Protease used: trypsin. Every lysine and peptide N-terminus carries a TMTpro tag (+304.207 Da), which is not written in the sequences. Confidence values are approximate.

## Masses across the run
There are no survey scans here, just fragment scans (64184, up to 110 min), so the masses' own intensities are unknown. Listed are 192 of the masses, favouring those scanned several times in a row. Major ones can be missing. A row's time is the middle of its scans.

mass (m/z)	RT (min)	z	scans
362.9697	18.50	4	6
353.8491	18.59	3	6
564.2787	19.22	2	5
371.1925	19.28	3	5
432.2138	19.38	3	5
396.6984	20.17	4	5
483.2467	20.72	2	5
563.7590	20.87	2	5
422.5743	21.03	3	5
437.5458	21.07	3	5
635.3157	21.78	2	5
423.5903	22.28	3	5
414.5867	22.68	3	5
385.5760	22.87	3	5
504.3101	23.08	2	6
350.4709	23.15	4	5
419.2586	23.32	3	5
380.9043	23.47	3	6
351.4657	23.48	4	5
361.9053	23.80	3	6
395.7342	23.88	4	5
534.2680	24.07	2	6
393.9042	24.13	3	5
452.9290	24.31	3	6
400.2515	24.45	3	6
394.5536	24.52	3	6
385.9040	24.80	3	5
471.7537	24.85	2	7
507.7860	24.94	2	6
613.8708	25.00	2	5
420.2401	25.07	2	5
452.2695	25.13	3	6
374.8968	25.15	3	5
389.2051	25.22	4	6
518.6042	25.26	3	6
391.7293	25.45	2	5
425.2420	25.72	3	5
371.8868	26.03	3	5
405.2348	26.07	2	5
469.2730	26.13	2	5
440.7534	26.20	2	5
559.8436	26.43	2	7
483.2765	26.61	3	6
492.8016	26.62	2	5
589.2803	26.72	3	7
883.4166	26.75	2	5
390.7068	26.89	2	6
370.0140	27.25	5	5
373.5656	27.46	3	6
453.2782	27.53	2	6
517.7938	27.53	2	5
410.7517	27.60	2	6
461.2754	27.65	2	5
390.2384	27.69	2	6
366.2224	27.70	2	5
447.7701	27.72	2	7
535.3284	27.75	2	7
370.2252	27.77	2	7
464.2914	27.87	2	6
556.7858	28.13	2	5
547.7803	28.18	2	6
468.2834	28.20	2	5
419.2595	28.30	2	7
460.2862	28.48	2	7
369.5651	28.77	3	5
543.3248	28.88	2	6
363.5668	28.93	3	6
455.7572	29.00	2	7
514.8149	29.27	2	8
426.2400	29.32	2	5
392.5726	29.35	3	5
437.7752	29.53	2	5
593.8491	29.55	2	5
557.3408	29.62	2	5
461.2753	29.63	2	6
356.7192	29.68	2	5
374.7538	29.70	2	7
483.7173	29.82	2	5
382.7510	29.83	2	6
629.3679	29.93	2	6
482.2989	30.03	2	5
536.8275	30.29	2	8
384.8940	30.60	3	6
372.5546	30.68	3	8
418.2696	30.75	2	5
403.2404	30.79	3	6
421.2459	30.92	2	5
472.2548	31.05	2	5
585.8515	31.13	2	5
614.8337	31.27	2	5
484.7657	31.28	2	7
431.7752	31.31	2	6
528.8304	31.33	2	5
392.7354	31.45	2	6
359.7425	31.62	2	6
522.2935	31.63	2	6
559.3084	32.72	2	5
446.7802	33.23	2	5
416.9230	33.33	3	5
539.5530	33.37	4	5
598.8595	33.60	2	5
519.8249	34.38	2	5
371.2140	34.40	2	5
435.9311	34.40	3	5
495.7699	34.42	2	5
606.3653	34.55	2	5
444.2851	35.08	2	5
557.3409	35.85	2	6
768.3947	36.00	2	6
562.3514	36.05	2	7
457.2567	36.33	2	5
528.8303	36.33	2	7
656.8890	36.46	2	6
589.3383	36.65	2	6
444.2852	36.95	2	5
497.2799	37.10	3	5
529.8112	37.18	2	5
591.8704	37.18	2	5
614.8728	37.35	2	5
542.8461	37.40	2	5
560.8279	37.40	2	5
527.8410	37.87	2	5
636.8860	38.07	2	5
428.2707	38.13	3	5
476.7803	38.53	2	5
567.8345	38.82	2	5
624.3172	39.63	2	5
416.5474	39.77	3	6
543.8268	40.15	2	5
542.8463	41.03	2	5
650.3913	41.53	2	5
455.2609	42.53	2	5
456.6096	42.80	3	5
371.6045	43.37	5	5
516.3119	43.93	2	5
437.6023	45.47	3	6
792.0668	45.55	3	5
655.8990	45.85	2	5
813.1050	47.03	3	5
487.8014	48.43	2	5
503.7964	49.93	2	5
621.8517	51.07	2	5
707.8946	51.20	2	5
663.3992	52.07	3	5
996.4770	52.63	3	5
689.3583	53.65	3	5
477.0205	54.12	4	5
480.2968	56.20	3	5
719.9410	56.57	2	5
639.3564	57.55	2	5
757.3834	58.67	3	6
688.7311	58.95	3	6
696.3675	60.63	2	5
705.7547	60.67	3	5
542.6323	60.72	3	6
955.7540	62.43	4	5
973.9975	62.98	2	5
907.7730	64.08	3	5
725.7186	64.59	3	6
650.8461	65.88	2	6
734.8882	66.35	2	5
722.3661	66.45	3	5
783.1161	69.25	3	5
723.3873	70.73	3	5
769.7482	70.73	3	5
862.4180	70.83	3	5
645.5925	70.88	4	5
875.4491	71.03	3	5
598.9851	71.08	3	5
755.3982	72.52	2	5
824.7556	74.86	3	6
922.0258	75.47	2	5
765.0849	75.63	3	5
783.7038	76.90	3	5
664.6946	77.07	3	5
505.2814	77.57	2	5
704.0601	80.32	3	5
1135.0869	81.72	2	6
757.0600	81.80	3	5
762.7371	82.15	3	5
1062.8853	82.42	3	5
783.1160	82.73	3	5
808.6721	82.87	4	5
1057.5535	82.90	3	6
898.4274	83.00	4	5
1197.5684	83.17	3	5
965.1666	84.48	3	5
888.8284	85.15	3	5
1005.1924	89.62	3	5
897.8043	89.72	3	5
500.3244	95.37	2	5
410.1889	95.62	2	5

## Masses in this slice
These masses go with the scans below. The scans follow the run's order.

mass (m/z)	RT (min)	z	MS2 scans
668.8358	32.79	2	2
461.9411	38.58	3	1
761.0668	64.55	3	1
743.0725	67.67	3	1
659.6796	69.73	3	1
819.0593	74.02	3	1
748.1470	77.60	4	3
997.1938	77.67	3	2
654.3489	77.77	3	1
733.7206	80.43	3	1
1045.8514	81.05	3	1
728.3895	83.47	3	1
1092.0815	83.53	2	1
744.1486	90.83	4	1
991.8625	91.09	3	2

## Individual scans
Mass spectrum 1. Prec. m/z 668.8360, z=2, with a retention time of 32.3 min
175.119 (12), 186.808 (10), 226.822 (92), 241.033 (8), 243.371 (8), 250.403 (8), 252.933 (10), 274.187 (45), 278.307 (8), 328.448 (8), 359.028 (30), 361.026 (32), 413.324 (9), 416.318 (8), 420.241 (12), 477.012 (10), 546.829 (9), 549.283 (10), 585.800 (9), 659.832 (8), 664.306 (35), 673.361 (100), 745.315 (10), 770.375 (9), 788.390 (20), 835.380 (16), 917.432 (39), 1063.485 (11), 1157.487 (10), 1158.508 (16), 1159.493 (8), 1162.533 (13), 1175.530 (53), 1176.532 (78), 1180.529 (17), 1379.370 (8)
Peak assignments: 175.119 = y1 +R, 274.187 = y2 +V, 673.361 = y6, 788.390 = y7 +N[+0.9840], 917.432 = y8 +E, 420.241 = b1 +D, 549.283 = b2 +E, 664.306 = b3 +N[+0.9840], 835.380 = b5 +GN, 1063.485 = b7 +VE, 770.375 = y7-H2O, 659.832 = p-H2O²⁺
Possible sequences:
1) DEN[+0.9840]GNVEVR [99%]

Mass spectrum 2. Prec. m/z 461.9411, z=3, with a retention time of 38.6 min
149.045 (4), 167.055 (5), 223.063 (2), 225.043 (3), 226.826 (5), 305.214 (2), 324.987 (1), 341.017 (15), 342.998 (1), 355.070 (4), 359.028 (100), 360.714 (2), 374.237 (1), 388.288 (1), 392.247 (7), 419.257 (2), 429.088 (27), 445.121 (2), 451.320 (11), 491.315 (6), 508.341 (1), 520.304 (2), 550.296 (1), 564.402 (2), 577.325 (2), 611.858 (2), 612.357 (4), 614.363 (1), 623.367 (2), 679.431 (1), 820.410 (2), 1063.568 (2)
Peak assignments: 451.320 = y1 +K, 564.402 = y2 +L, 679.431 = y3 +D, 392.247 = b1 +S, 520.304 = b2 +Q, 577.325 = b3 +G, 820.410 = b5 +QD, 305.214 = intact tag
Possible sequences:
1) SQGQDLK [90%]

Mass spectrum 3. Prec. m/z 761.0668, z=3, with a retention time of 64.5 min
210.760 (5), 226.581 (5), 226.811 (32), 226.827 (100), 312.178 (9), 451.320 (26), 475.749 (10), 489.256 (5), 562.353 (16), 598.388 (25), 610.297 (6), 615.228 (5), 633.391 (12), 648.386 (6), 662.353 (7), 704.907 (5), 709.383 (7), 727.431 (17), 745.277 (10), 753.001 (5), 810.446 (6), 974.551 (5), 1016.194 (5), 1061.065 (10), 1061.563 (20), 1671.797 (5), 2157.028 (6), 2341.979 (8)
Peak assignments: 451.320 = y1 +K, 598.388 = y2 +F, 727.431 = y3 +E, 562.353 = b3 +LSG, 709.383 = b4 +M[+15.9949]
Possible sequences:
1) LSGM[+15.9949]TGTADTEAVEFK [90%]

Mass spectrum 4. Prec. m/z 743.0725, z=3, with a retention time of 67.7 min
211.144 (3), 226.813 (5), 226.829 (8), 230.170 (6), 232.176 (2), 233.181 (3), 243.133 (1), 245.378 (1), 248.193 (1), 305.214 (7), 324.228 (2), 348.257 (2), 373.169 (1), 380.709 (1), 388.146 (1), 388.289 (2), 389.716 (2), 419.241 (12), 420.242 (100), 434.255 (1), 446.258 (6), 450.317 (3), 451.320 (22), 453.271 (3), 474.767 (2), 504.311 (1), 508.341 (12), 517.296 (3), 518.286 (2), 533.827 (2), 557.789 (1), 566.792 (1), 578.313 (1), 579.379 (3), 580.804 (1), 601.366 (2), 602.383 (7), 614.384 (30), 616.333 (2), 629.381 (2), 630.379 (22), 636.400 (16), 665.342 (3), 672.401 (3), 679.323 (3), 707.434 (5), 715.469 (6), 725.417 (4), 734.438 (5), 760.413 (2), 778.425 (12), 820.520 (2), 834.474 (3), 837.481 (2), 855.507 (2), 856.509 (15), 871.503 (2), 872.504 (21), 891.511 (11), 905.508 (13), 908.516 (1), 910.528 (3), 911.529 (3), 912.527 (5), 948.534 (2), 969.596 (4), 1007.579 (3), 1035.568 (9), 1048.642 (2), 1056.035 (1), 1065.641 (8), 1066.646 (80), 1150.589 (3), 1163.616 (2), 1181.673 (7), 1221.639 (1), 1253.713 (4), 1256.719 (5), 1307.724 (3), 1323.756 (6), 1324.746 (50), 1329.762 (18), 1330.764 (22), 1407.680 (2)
Peak assignments: 451.320 = y1 +K, 508.341 = y2 +G, 579.379 = y3 +A, 636.400 = y4 +G, 707.434 = y5 +A, 820.520 = y6 +L, 434.255 = b1 +E, 578.313 = b3 +GS, 665.342 = b4 +S, 778.425 = b5 +L, 891.511 = b6 +L, 948.534 = b7 +G, 1035.568 = b8 +S, 1150.589 = b9 +D, 1221.639 = b10 +A, 1407.680 = b12 +GE, 760.413 = b5-H2O, 305.214 = intact tag
Possible sequences:
1) EGSSLLGSDAGELAGAGK [99%]

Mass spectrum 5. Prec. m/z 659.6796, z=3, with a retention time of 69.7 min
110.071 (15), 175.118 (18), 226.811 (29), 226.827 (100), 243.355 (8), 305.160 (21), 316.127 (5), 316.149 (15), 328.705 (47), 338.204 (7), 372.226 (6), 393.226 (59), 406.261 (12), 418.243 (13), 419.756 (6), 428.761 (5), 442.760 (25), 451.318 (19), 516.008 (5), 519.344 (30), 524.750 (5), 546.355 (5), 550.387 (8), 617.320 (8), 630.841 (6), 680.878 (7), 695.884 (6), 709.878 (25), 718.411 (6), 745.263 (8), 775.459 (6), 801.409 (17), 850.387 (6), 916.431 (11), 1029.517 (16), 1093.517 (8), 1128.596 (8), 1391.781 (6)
Peak assignments: 175.118 = y1 +R, 617.320 = y5, 1093.517 = y9, 406.261 = b1 +T, 519.344 = b2 +I, 328.705 = b3²⁺ +H, 393.226 = b4²⁺ +E, 442.760 = b5²⁺ +V, 801.409 = y7-CH4SO, 916.431 = y8-CH4SO, 1029.517 = y9-CH4SO, 110.071 = H immonium
Possible sequences:
1) TIHEVLDM[+15.9949]TIEEAR [99%]

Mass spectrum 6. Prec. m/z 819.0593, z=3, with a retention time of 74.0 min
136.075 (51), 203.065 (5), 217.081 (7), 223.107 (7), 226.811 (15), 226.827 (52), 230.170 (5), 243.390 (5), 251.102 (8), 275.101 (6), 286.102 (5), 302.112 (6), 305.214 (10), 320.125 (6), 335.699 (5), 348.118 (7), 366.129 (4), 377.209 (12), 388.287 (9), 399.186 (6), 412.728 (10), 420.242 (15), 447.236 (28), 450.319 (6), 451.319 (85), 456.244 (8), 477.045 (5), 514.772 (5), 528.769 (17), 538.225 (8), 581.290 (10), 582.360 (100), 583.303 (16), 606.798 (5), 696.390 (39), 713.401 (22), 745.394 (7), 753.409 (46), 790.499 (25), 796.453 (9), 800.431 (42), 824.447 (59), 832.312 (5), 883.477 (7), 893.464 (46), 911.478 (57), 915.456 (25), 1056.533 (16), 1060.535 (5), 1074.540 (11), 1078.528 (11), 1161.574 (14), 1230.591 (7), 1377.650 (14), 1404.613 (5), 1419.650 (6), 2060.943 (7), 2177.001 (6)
Peak assignments: 451.319 = y1 +K, 582.360 = y2 +M, 713.401 = y3 +M, 800.431 = y4 +S, 915.456 = y5 +D, 1078.528 = y6 +Y, 420.242 = b1 +D, 583.303 = b2 +Y, 696.390 = b3 +L, 753.409 = b4 +G, 824.447 = b5 +A, 911.478 = b6 +S, 1074.540 = b7 +Y, 1161.574 = b8 +S, 1377.650 = b10 +SE, 893.464 = b6-H2O, 1056.533 = b7-H2O, 1230.591 = b9-H2O, 796.453 = a5, 883.477 = a6, 203.065 = internal DS, 217.081 = internal SE, 223.107 = internal SY-CO, 251.102 = internal SY, 348.118 = internal YDS-H2O, 366.129 = internal YDS, 136.075 = Y immonium, 305.214 = intact tag
Possible sequences:
1) DYLGASYSSEYDSMMK [99%]

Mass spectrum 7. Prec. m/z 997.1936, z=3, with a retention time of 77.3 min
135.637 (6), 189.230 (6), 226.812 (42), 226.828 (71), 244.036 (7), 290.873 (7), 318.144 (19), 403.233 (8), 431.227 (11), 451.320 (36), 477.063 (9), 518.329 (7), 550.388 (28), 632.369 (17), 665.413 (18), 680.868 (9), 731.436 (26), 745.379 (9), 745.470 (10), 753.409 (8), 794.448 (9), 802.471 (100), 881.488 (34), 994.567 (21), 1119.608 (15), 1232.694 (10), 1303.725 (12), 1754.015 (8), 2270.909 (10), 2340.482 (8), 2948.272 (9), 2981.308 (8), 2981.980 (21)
Peak assignments: 451.320 = y1 +K, 550.388 = y2 +V, 665.413 = y3 +D, 794.448 = y4 +E, 881.488 = y5 +S, 994.567 = y6 +L, 518.329 = b2 +VN, 632.369 = b3 +N, 731.436 = b4 +V, 802.471 = b5 +A, 1119.608 = b8 +PGY, 1232.694 = b9 +I, 1303.725 = b10 +A, 318.144 = internal PGY, 431.227 = internal PGYI
Possible sequences:
1) VNNVAPGYIATEM[+15.9949]TDVLSEDVK [99%]

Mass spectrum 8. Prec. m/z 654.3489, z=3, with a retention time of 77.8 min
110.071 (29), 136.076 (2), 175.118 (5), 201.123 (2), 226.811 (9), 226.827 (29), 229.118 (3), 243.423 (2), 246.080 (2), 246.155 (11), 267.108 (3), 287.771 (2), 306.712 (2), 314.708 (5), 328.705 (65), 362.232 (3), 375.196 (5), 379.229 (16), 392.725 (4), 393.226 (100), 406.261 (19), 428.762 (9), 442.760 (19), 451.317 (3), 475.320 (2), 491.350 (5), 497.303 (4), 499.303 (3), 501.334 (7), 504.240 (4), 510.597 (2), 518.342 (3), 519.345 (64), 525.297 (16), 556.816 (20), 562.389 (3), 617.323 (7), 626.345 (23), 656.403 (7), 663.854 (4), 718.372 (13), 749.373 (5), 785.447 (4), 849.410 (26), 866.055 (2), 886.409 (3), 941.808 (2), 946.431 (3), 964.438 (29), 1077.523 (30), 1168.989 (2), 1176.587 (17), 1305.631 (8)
Against scan 5, the neutral mass is about 15.99 Da lighter. Shared peaks include scan 5's b1, b2, b3²⁺, b4²⁺, b5²⁺, y1 and y5. Moved by the same mass: that scan's y9 to 1077.523.
Peak assignments: 175.118 = y1 +R, 246.155 = y2 +A, 375.196 = y3 +E, 504.240 = y4 +E, 617.323 = y5 +I, 718.372 = y6 +T, 849.410 = y7 +M, 964.438 = y8 +D, 1077.523 = y9 +L, 1176.587 = y10 +V, 1305.631 = y11 +E, 406.261 = b1 +T, 519.345 = b2 +I, 656.403 = b3 +H, 328.705 = b3²⁺, 785.447 = b4 +E, 393.226 = b4²⁺, 442.760 = b5²⁺ +V, 499.303 = b6²⁺ +L, 556.816 = b7²⁺ +D, 946.431 = y8-H2O, 501.334 = b2-H2O, 663.854 = b9-H2O²⁺, 491.350 = a2, 201.123 = internal EV-CO, 229.118 = internal EV, 267.108 = internal HE, 110.071 = H immonium
Possible sequences:
1) TIHEVLDMTIEEAR [99%]

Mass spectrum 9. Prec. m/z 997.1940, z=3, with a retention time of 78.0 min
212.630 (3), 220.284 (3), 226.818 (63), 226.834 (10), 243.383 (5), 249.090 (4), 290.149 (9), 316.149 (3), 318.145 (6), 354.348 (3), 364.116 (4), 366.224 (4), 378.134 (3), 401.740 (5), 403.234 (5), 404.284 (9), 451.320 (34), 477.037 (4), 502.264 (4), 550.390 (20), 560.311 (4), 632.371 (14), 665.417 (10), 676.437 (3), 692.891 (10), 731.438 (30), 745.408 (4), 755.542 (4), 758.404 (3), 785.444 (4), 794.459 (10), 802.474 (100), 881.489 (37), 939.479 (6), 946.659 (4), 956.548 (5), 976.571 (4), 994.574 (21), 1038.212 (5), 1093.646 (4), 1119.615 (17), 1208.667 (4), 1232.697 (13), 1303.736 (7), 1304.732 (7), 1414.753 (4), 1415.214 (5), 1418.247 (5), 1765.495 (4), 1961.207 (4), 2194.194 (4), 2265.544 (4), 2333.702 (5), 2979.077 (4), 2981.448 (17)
Same precursor as scan 7. Recurring here: that scan's b9, b10, y1, y2, y3, y4, y5 and y6.
Peak assignments: 451.320 = y1 +K, 550.390 = y2 +V, 665.417 = y3 +D, 794.459 = y4 +E, 881.489 = y5 +S, 994.574 = y6 +L, 1093.646 = y7 +V, 1208.667 = y8 +D, 404.284 = b1 +V, 632.371 = b3 +NN, 731.438 = b4 +V, 802.474 = b5 +A, 956.548 = b7 +PG, 1119.615 = b8 +Y, 1232.697 = b9 +I, 1303.736 = b10 +A, 976.571 = y6-H2O, 785.444 = b5-NH3, 249.090 = internal M[+15.9949]T, 316.149 = internal TDV, 318.145 = internal PGY, 364.116 = internal M[+15.9949]TD, 378.134 = internal TEM[+15.9949], 502.264 = internal PGYIA, 1304.732 = b10 isotope
Possible sequences:
1) VNNVAPGYIATEM[+15.9949]TDVLSEDVK [99%]

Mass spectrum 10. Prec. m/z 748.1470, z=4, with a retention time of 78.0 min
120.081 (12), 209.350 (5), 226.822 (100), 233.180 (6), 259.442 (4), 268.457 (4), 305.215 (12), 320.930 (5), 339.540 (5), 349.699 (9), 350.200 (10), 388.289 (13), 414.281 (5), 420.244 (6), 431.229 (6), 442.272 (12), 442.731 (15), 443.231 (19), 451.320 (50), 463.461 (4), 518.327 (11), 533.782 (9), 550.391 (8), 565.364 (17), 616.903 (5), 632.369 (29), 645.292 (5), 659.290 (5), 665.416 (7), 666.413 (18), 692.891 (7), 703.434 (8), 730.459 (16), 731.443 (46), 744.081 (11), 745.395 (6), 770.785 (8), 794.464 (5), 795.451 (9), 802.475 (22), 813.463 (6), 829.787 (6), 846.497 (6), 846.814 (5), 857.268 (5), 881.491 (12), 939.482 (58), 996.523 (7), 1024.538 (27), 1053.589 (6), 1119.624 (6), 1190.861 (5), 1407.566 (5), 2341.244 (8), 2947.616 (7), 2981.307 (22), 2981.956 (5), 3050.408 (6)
Same neutral mass as scan 7, in a different charge state. Shared peaks include scan 7's b4, b5, b8, y1, y2, y3, y4 and y5.
Peak assignments: 451.320 = y1 +K, 550.391 = y2 +V, 665.416 = y3 +D, 794.464 = y4 +E, 881.491 = y5 +S, 518.327 = b2 +VN, 632.369 = b3 +N, 731.443 = b4 +V, 802.475 = b5 +A, 1119.624 = b8 +PGY, 431.229 = internal PGYI, 305.215 = intact tag
Possible sequences:
1) VNNVAPGYIATEM[+15.9949]TDVLSEDVK [90%]

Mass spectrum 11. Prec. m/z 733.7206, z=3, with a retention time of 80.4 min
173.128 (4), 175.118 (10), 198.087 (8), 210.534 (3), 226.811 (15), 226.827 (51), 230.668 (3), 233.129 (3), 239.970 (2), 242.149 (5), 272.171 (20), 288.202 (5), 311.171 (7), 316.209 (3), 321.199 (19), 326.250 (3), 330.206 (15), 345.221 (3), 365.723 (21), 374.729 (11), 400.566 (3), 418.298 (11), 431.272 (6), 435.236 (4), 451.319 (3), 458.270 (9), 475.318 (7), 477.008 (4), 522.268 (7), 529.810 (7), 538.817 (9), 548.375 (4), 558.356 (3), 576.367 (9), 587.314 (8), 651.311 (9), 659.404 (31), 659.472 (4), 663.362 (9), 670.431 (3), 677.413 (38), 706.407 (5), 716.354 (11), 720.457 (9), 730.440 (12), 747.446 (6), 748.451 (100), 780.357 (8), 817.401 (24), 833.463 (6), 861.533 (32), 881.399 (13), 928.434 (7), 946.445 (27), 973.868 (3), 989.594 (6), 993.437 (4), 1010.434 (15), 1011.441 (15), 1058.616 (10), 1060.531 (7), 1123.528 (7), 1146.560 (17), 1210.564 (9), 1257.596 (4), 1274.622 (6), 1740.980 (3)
Peak assignments: 175.118 = y1 +R, 288.202 = y2 +I, 435.236 = y3 +M[+15.9949], 522.268 = y4 +S, 651.311 = y5 +E, 780.357 = y6 +E, 881.399 = y7 +T, 1010.434 = y8 +E, 1123.528 = y9 +I, 1210.564 = y10 +S, 418.298 = b1 +I, 475.318 = b2 +G, 576.367 = b3 +T, 677.413 = b4 +T, 748.451 = b5 +A, 861.533 = b6 +I, 989.594 = b7 +Q, 458.270 = y4-CH4SO, 587.314 = y5-CH4SO, 716.354 = y6-CH4SO, 817.401 = y7-CH4SO, 946.445 = y8-CH4SO, 1146.560 = y10-CH4SO, 1274.622 = y11-CH4SO, 558.356 = b3-H2O, 659.404 = b4-H2O, 730.440 = b5-H2O, 1058.616 = b8-H2O, 548.375 = a3, 720.457 = a5, 242.149 = internal IQ, 1011.441 = y8 isotope
Possible sequences:
1) IGTTAIQSIETEESM[+15.9949]IR [99%]

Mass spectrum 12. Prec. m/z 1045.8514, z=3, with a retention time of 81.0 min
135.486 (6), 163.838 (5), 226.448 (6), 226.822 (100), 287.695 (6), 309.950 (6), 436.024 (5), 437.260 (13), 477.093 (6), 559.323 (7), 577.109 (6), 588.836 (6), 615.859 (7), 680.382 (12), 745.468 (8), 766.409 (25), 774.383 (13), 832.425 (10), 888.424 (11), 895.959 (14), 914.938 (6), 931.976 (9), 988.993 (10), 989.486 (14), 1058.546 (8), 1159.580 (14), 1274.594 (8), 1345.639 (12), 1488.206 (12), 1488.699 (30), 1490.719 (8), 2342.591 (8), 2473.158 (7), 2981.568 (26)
Peak assignments: 774.383 = y6, 888.424 = y7 +N, 1159.580 = y10 +TAV, 1274.594 = y11 +D, 1345.639 = y12 +A, 437.260 = b5²⁺, 559.323 = b7²⁺ +LM, 615.859 = b8²⁺ +I, 680.382 = b9²⁺ +E, 766.409 = b11²⁺ +GD, 895.959 = b13²⁺ +MQ, 988.993 = b15²⁺ +AD, 989.486 = b15²⁺ isotope
Possible sequences:
1) SLRPDLMIEGDMQADTAVNPEIMER [90%]

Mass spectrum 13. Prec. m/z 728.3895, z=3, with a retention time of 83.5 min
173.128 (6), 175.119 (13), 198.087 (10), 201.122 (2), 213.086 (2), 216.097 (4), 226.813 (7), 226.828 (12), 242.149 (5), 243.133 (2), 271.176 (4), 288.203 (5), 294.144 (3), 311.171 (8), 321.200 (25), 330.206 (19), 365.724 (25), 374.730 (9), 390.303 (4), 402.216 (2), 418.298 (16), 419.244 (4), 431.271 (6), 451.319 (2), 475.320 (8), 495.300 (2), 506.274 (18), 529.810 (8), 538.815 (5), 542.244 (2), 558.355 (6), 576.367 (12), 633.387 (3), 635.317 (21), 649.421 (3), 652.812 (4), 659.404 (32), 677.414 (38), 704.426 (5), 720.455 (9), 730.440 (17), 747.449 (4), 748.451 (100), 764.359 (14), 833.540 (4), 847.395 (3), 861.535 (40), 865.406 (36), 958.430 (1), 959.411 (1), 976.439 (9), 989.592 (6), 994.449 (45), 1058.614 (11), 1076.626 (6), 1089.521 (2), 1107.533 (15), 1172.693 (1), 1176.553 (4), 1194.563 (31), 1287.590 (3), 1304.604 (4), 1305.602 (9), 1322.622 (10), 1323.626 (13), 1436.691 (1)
Relative to scan 11, this peptide measures about 15.99 Da lighter. Shared peaks include that scan's b2, b3, b4, b5, b6, b7, y1 and y2. Moved by the same mass: that scan's y3 to 419.244, y4 to 506.274, y5 to 635.317, y6 to 764.359, y7 to 865.406.
Peak assignments: 175.119 = y1 +R, 288.203 = y2 +I, 419.244 = y3 +M, 506.274 = y4 +S, 635.317 = y5 +E, 764.359 = y6 +E, 865.406 = y7 +T, 994.449 = y8 +E, 1107.533 = y9 +I, 1194.563 = y10 +S, 1322.622 = y11 +Q, 418.298 = b1 +I, 475.320 = b2 +G, 576.367 = b3 +T, 677.414 = b4 +T, 748.451 = b5 +A, 861.535 = b6 +I, 989.592 = b7 +Q, 1076.626 = b8 +S, 271.176 = y2-NH3, 402.216 = y3-NH3, 847.395 = y7-H2O, 976.439 = y8-H2O, 1089.521 = y9-H2O, 1176.553 = y10-H2O, 1304.604 = y11-H2O, 1305.602 = y11-NH3, 652.812 = y11-H2O²⁺, 558.355 = b3-H2O, 659.404 = b4-H2O, 730.440 = b5-H2O, 1058.614 = b8-H2O, 1172.693 = b9-NH3, 390.303 = a1, 649.421 = a4, 720.455 = a5, 833.540 = a6, 173.128 = internal SI-CO, 198.087 = internal QS-H2O, 201.122 = internal SI, 216.097 = internal QS, 242.149 = internal IQ, 243.133 = internal IE, 1323.626 = y11 isotope
Possible sequences:
1) IGTTAIQSIETEESMIR [99%]

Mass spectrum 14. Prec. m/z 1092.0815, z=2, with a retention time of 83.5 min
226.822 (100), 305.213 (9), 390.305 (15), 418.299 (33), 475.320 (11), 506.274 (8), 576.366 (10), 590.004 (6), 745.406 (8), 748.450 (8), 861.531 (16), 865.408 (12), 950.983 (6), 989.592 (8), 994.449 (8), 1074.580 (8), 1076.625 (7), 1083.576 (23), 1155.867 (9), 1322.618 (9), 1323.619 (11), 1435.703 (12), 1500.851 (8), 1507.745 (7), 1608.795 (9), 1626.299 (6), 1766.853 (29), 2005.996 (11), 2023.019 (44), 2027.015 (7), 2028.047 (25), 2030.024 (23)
Same neutral mass as scan 13, at another charge and at about the same time. Shared peaks include that scan's b5, b6, b7, b8, y4, y7, y8 and y11.
Peak assignments: 506.274 = y4, 865.408 = y7 +TEE, 994.449 = y8 +E, 1322.618 = y11 +QSI, 1435.703 = y12 +I, 418.299 = b1 +I, 475.320 = b2 +G, 576.366 = b3 +T, 748.450 = b5 +TA, 861.531 = b6 +I, 989.592 = b7 +Q, 1076.625 = b8 +S, 390.305 = a1, 305.213 = intact tag, 1323.619 = y11 isotope
Possible sequences:
1) IGTTAIQSIETEESMIR [99%]

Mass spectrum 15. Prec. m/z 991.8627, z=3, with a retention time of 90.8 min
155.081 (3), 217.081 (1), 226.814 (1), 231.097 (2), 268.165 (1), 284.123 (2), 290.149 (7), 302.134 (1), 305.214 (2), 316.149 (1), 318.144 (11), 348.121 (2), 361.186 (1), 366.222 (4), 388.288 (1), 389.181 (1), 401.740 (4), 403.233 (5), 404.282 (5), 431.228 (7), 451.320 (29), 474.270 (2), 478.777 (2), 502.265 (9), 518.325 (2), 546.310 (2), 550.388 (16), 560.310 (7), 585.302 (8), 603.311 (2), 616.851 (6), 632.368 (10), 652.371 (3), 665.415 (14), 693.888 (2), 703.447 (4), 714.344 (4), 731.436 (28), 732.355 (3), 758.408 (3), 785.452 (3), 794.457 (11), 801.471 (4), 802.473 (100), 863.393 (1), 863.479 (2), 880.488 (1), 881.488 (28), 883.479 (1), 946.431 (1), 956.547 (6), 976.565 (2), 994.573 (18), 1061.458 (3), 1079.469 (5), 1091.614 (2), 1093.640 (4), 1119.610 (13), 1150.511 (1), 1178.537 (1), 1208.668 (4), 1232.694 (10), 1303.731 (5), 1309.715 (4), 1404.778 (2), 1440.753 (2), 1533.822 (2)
Against scan 10, this peptide measures about 15.99 Da lighter. Recurring here: that scan's b4, b5, b8, y1, y2, y3, y4 and y5.
Peak assignments: 451.320 = y1 +K, 550.388 = y2 +V, 665.415 = y3 +D, 794.457 = y4 +E, 881.488 = y5 +S, 994.573 = y6 +L, 1093.640 = y7 +V, 1208.668 = y8 +D, 1309.715 = y9 +T, 1440.753 = y10 +M, 404.282 = b1 +V, 518.325 = b2 +N, 632.368 = b3 +N, 731.436 = b4 +V, 802.473 = b5 +A, 956.547 = b7 +PG, 1119.610 = b8 +Y, 1232.694 = b9 +I, 1303.731 = b10 +A, 1404.778 = b11 +T, 1533.822 = b12 +E, 863.479 = y5-H2O, 976.565 = y6-H2O, 785.452 = b5-NH3, 1091.614 = a8, 155.081 = internal PG, 217.081 = internal TD, 231.097 = internal TE, 268.165 = internal VAP, 284.123 = internal ATE-H2O, 302.134 = internal ATE, 316.149 = internal TDV, 318.144 = internal PGY, 348.121 = internal MTD, 389.181 = internal APGY, 431.228 = internal PGYI, 502.265 = internal PGYIA, 603.311 = internal PGYIAT, 305.214 = intact tag
Possible sequences:
1) VNNVAPGYIATEMTDVLSEDVK [99%]

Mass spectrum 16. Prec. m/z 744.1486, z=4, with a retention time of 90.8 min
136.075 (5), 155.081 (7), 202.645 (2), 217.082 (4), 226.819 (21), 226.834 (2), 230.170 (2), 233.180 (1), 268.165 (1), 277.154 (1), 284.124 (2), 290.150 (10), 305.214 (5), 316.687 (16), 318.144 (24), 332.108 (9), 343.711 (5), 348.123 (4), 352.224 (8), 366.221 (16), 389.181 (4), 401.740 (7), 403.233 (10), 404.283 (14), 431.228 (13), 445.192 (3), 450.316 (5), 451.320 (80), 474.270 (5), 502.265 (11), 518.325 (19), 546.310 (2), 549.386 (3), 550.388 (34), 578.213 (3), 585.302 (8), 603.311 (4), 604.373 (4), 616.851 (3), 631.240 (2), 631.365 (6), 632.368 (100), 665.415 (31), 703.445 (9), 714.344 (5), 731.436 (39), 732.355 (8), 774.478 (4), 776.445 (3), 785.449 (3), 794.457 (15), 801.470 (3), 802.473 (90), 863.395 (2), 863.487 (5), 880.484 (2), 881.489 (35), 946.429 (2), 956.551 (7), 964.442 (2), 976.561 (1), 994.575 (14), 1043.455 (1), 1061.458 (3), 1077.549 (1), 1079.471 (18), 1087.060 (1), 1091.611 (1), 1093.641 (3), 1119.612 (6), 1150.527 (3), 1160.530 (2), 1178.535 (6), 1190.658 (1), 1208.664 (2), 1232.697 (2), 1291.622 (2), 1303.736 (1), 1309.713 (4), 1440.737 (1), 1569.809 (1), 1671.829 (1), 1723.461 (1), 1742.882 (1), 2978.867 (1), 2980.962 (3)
The same neutral mass as scan 15, in a different charge state and at about the same time. Shared peaks include scan 15's y2, y3, y4, y5, y6, y7, y8 and y9.
Peak assignments: 451.320 = y1 +K, 550.388 = y2 +V, 665.415 = y3 +D, 794.457 = y4 +E, 881.489 = y5 +S, 994.575 = y6 +L, 1093.641 = y7 +V, 1208.664 = y8 +D, 1309.713 = y9 +T, 1569.809 = y11 +EM, 404.283 = b1 +V, 518.325 = b2 +N, 632.368 = b3 +N, 731.436 = b4 +V, 802.473 = b5 +A, 956.551 = b7 +PG, 1119.612 = b8 +Y, 1232.697 = b9 +I, 1303.736 = b10 +A, 776.445 = y4-H2O, 863.487 = y5-H2O, 976.561 = y6-H2O, 1190.658 = y8-H2O, 1077.549 = y17-H2O²⁺, 785.449 = b5-NH3, 604.373 = a3, 703.445 = a4, 774.478 = a5, 1091.611 = a8, 155.081 = internal PG, 217.082 = internal TD, 268.165 = internal VAP, 277.154 = internal YI, 318.144 = internal PGY, 332.108 = internal SED, 348.123 = internal MTD, 389.181 = internal APGY, 431.228 = internal PGYI, 445.192 = internal LSED, 502.265 = internal PGYIA, 603.311 = internal PGYIAT, 136.075 = Y immonium, 305.214 = intact tag
Possible sequences:
1) VNNVAPGYIATEMTDVLSEDVK [99%]

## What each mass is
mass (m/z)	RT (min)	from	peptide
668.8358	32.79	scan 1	DEN[+0.9840]GNVEVR
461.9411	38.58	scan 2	SQGQDLK
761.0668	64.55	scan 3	LSGM[+15.9949]TGTADTEAVEFK
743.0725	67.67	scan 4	EGSSLLGSDAGELAGAGK
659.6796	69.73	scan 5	TIHEVLDM[+15.9949]TIEEAR
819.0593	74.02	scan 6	DYLGASYSSEYDSMMK
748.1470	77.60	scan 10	VNNVAPGYIATEM[+15.9949]TDVLSEDVK
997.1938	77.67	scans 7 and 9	VNNVAPGYIATEM[+15.9949]TDVLSEDVK
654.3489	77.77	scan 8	TIHEVLDMTIEEAR
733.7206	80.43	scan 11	IGTTAIQSIETEESM[+15.9949]IR
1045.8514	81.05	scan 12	SLRPDLMIEGDMQADTAVNPEIMER
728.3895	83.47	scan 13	IGTTAIQSIETEESMIR
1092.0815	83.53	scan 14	IGTTAIQSIETEESMIR
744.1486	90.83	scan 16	VNNVAPGYIATEMTDVLSEDVK
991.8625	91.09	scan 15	VNNVAPGYIATEMTDVLSEDVK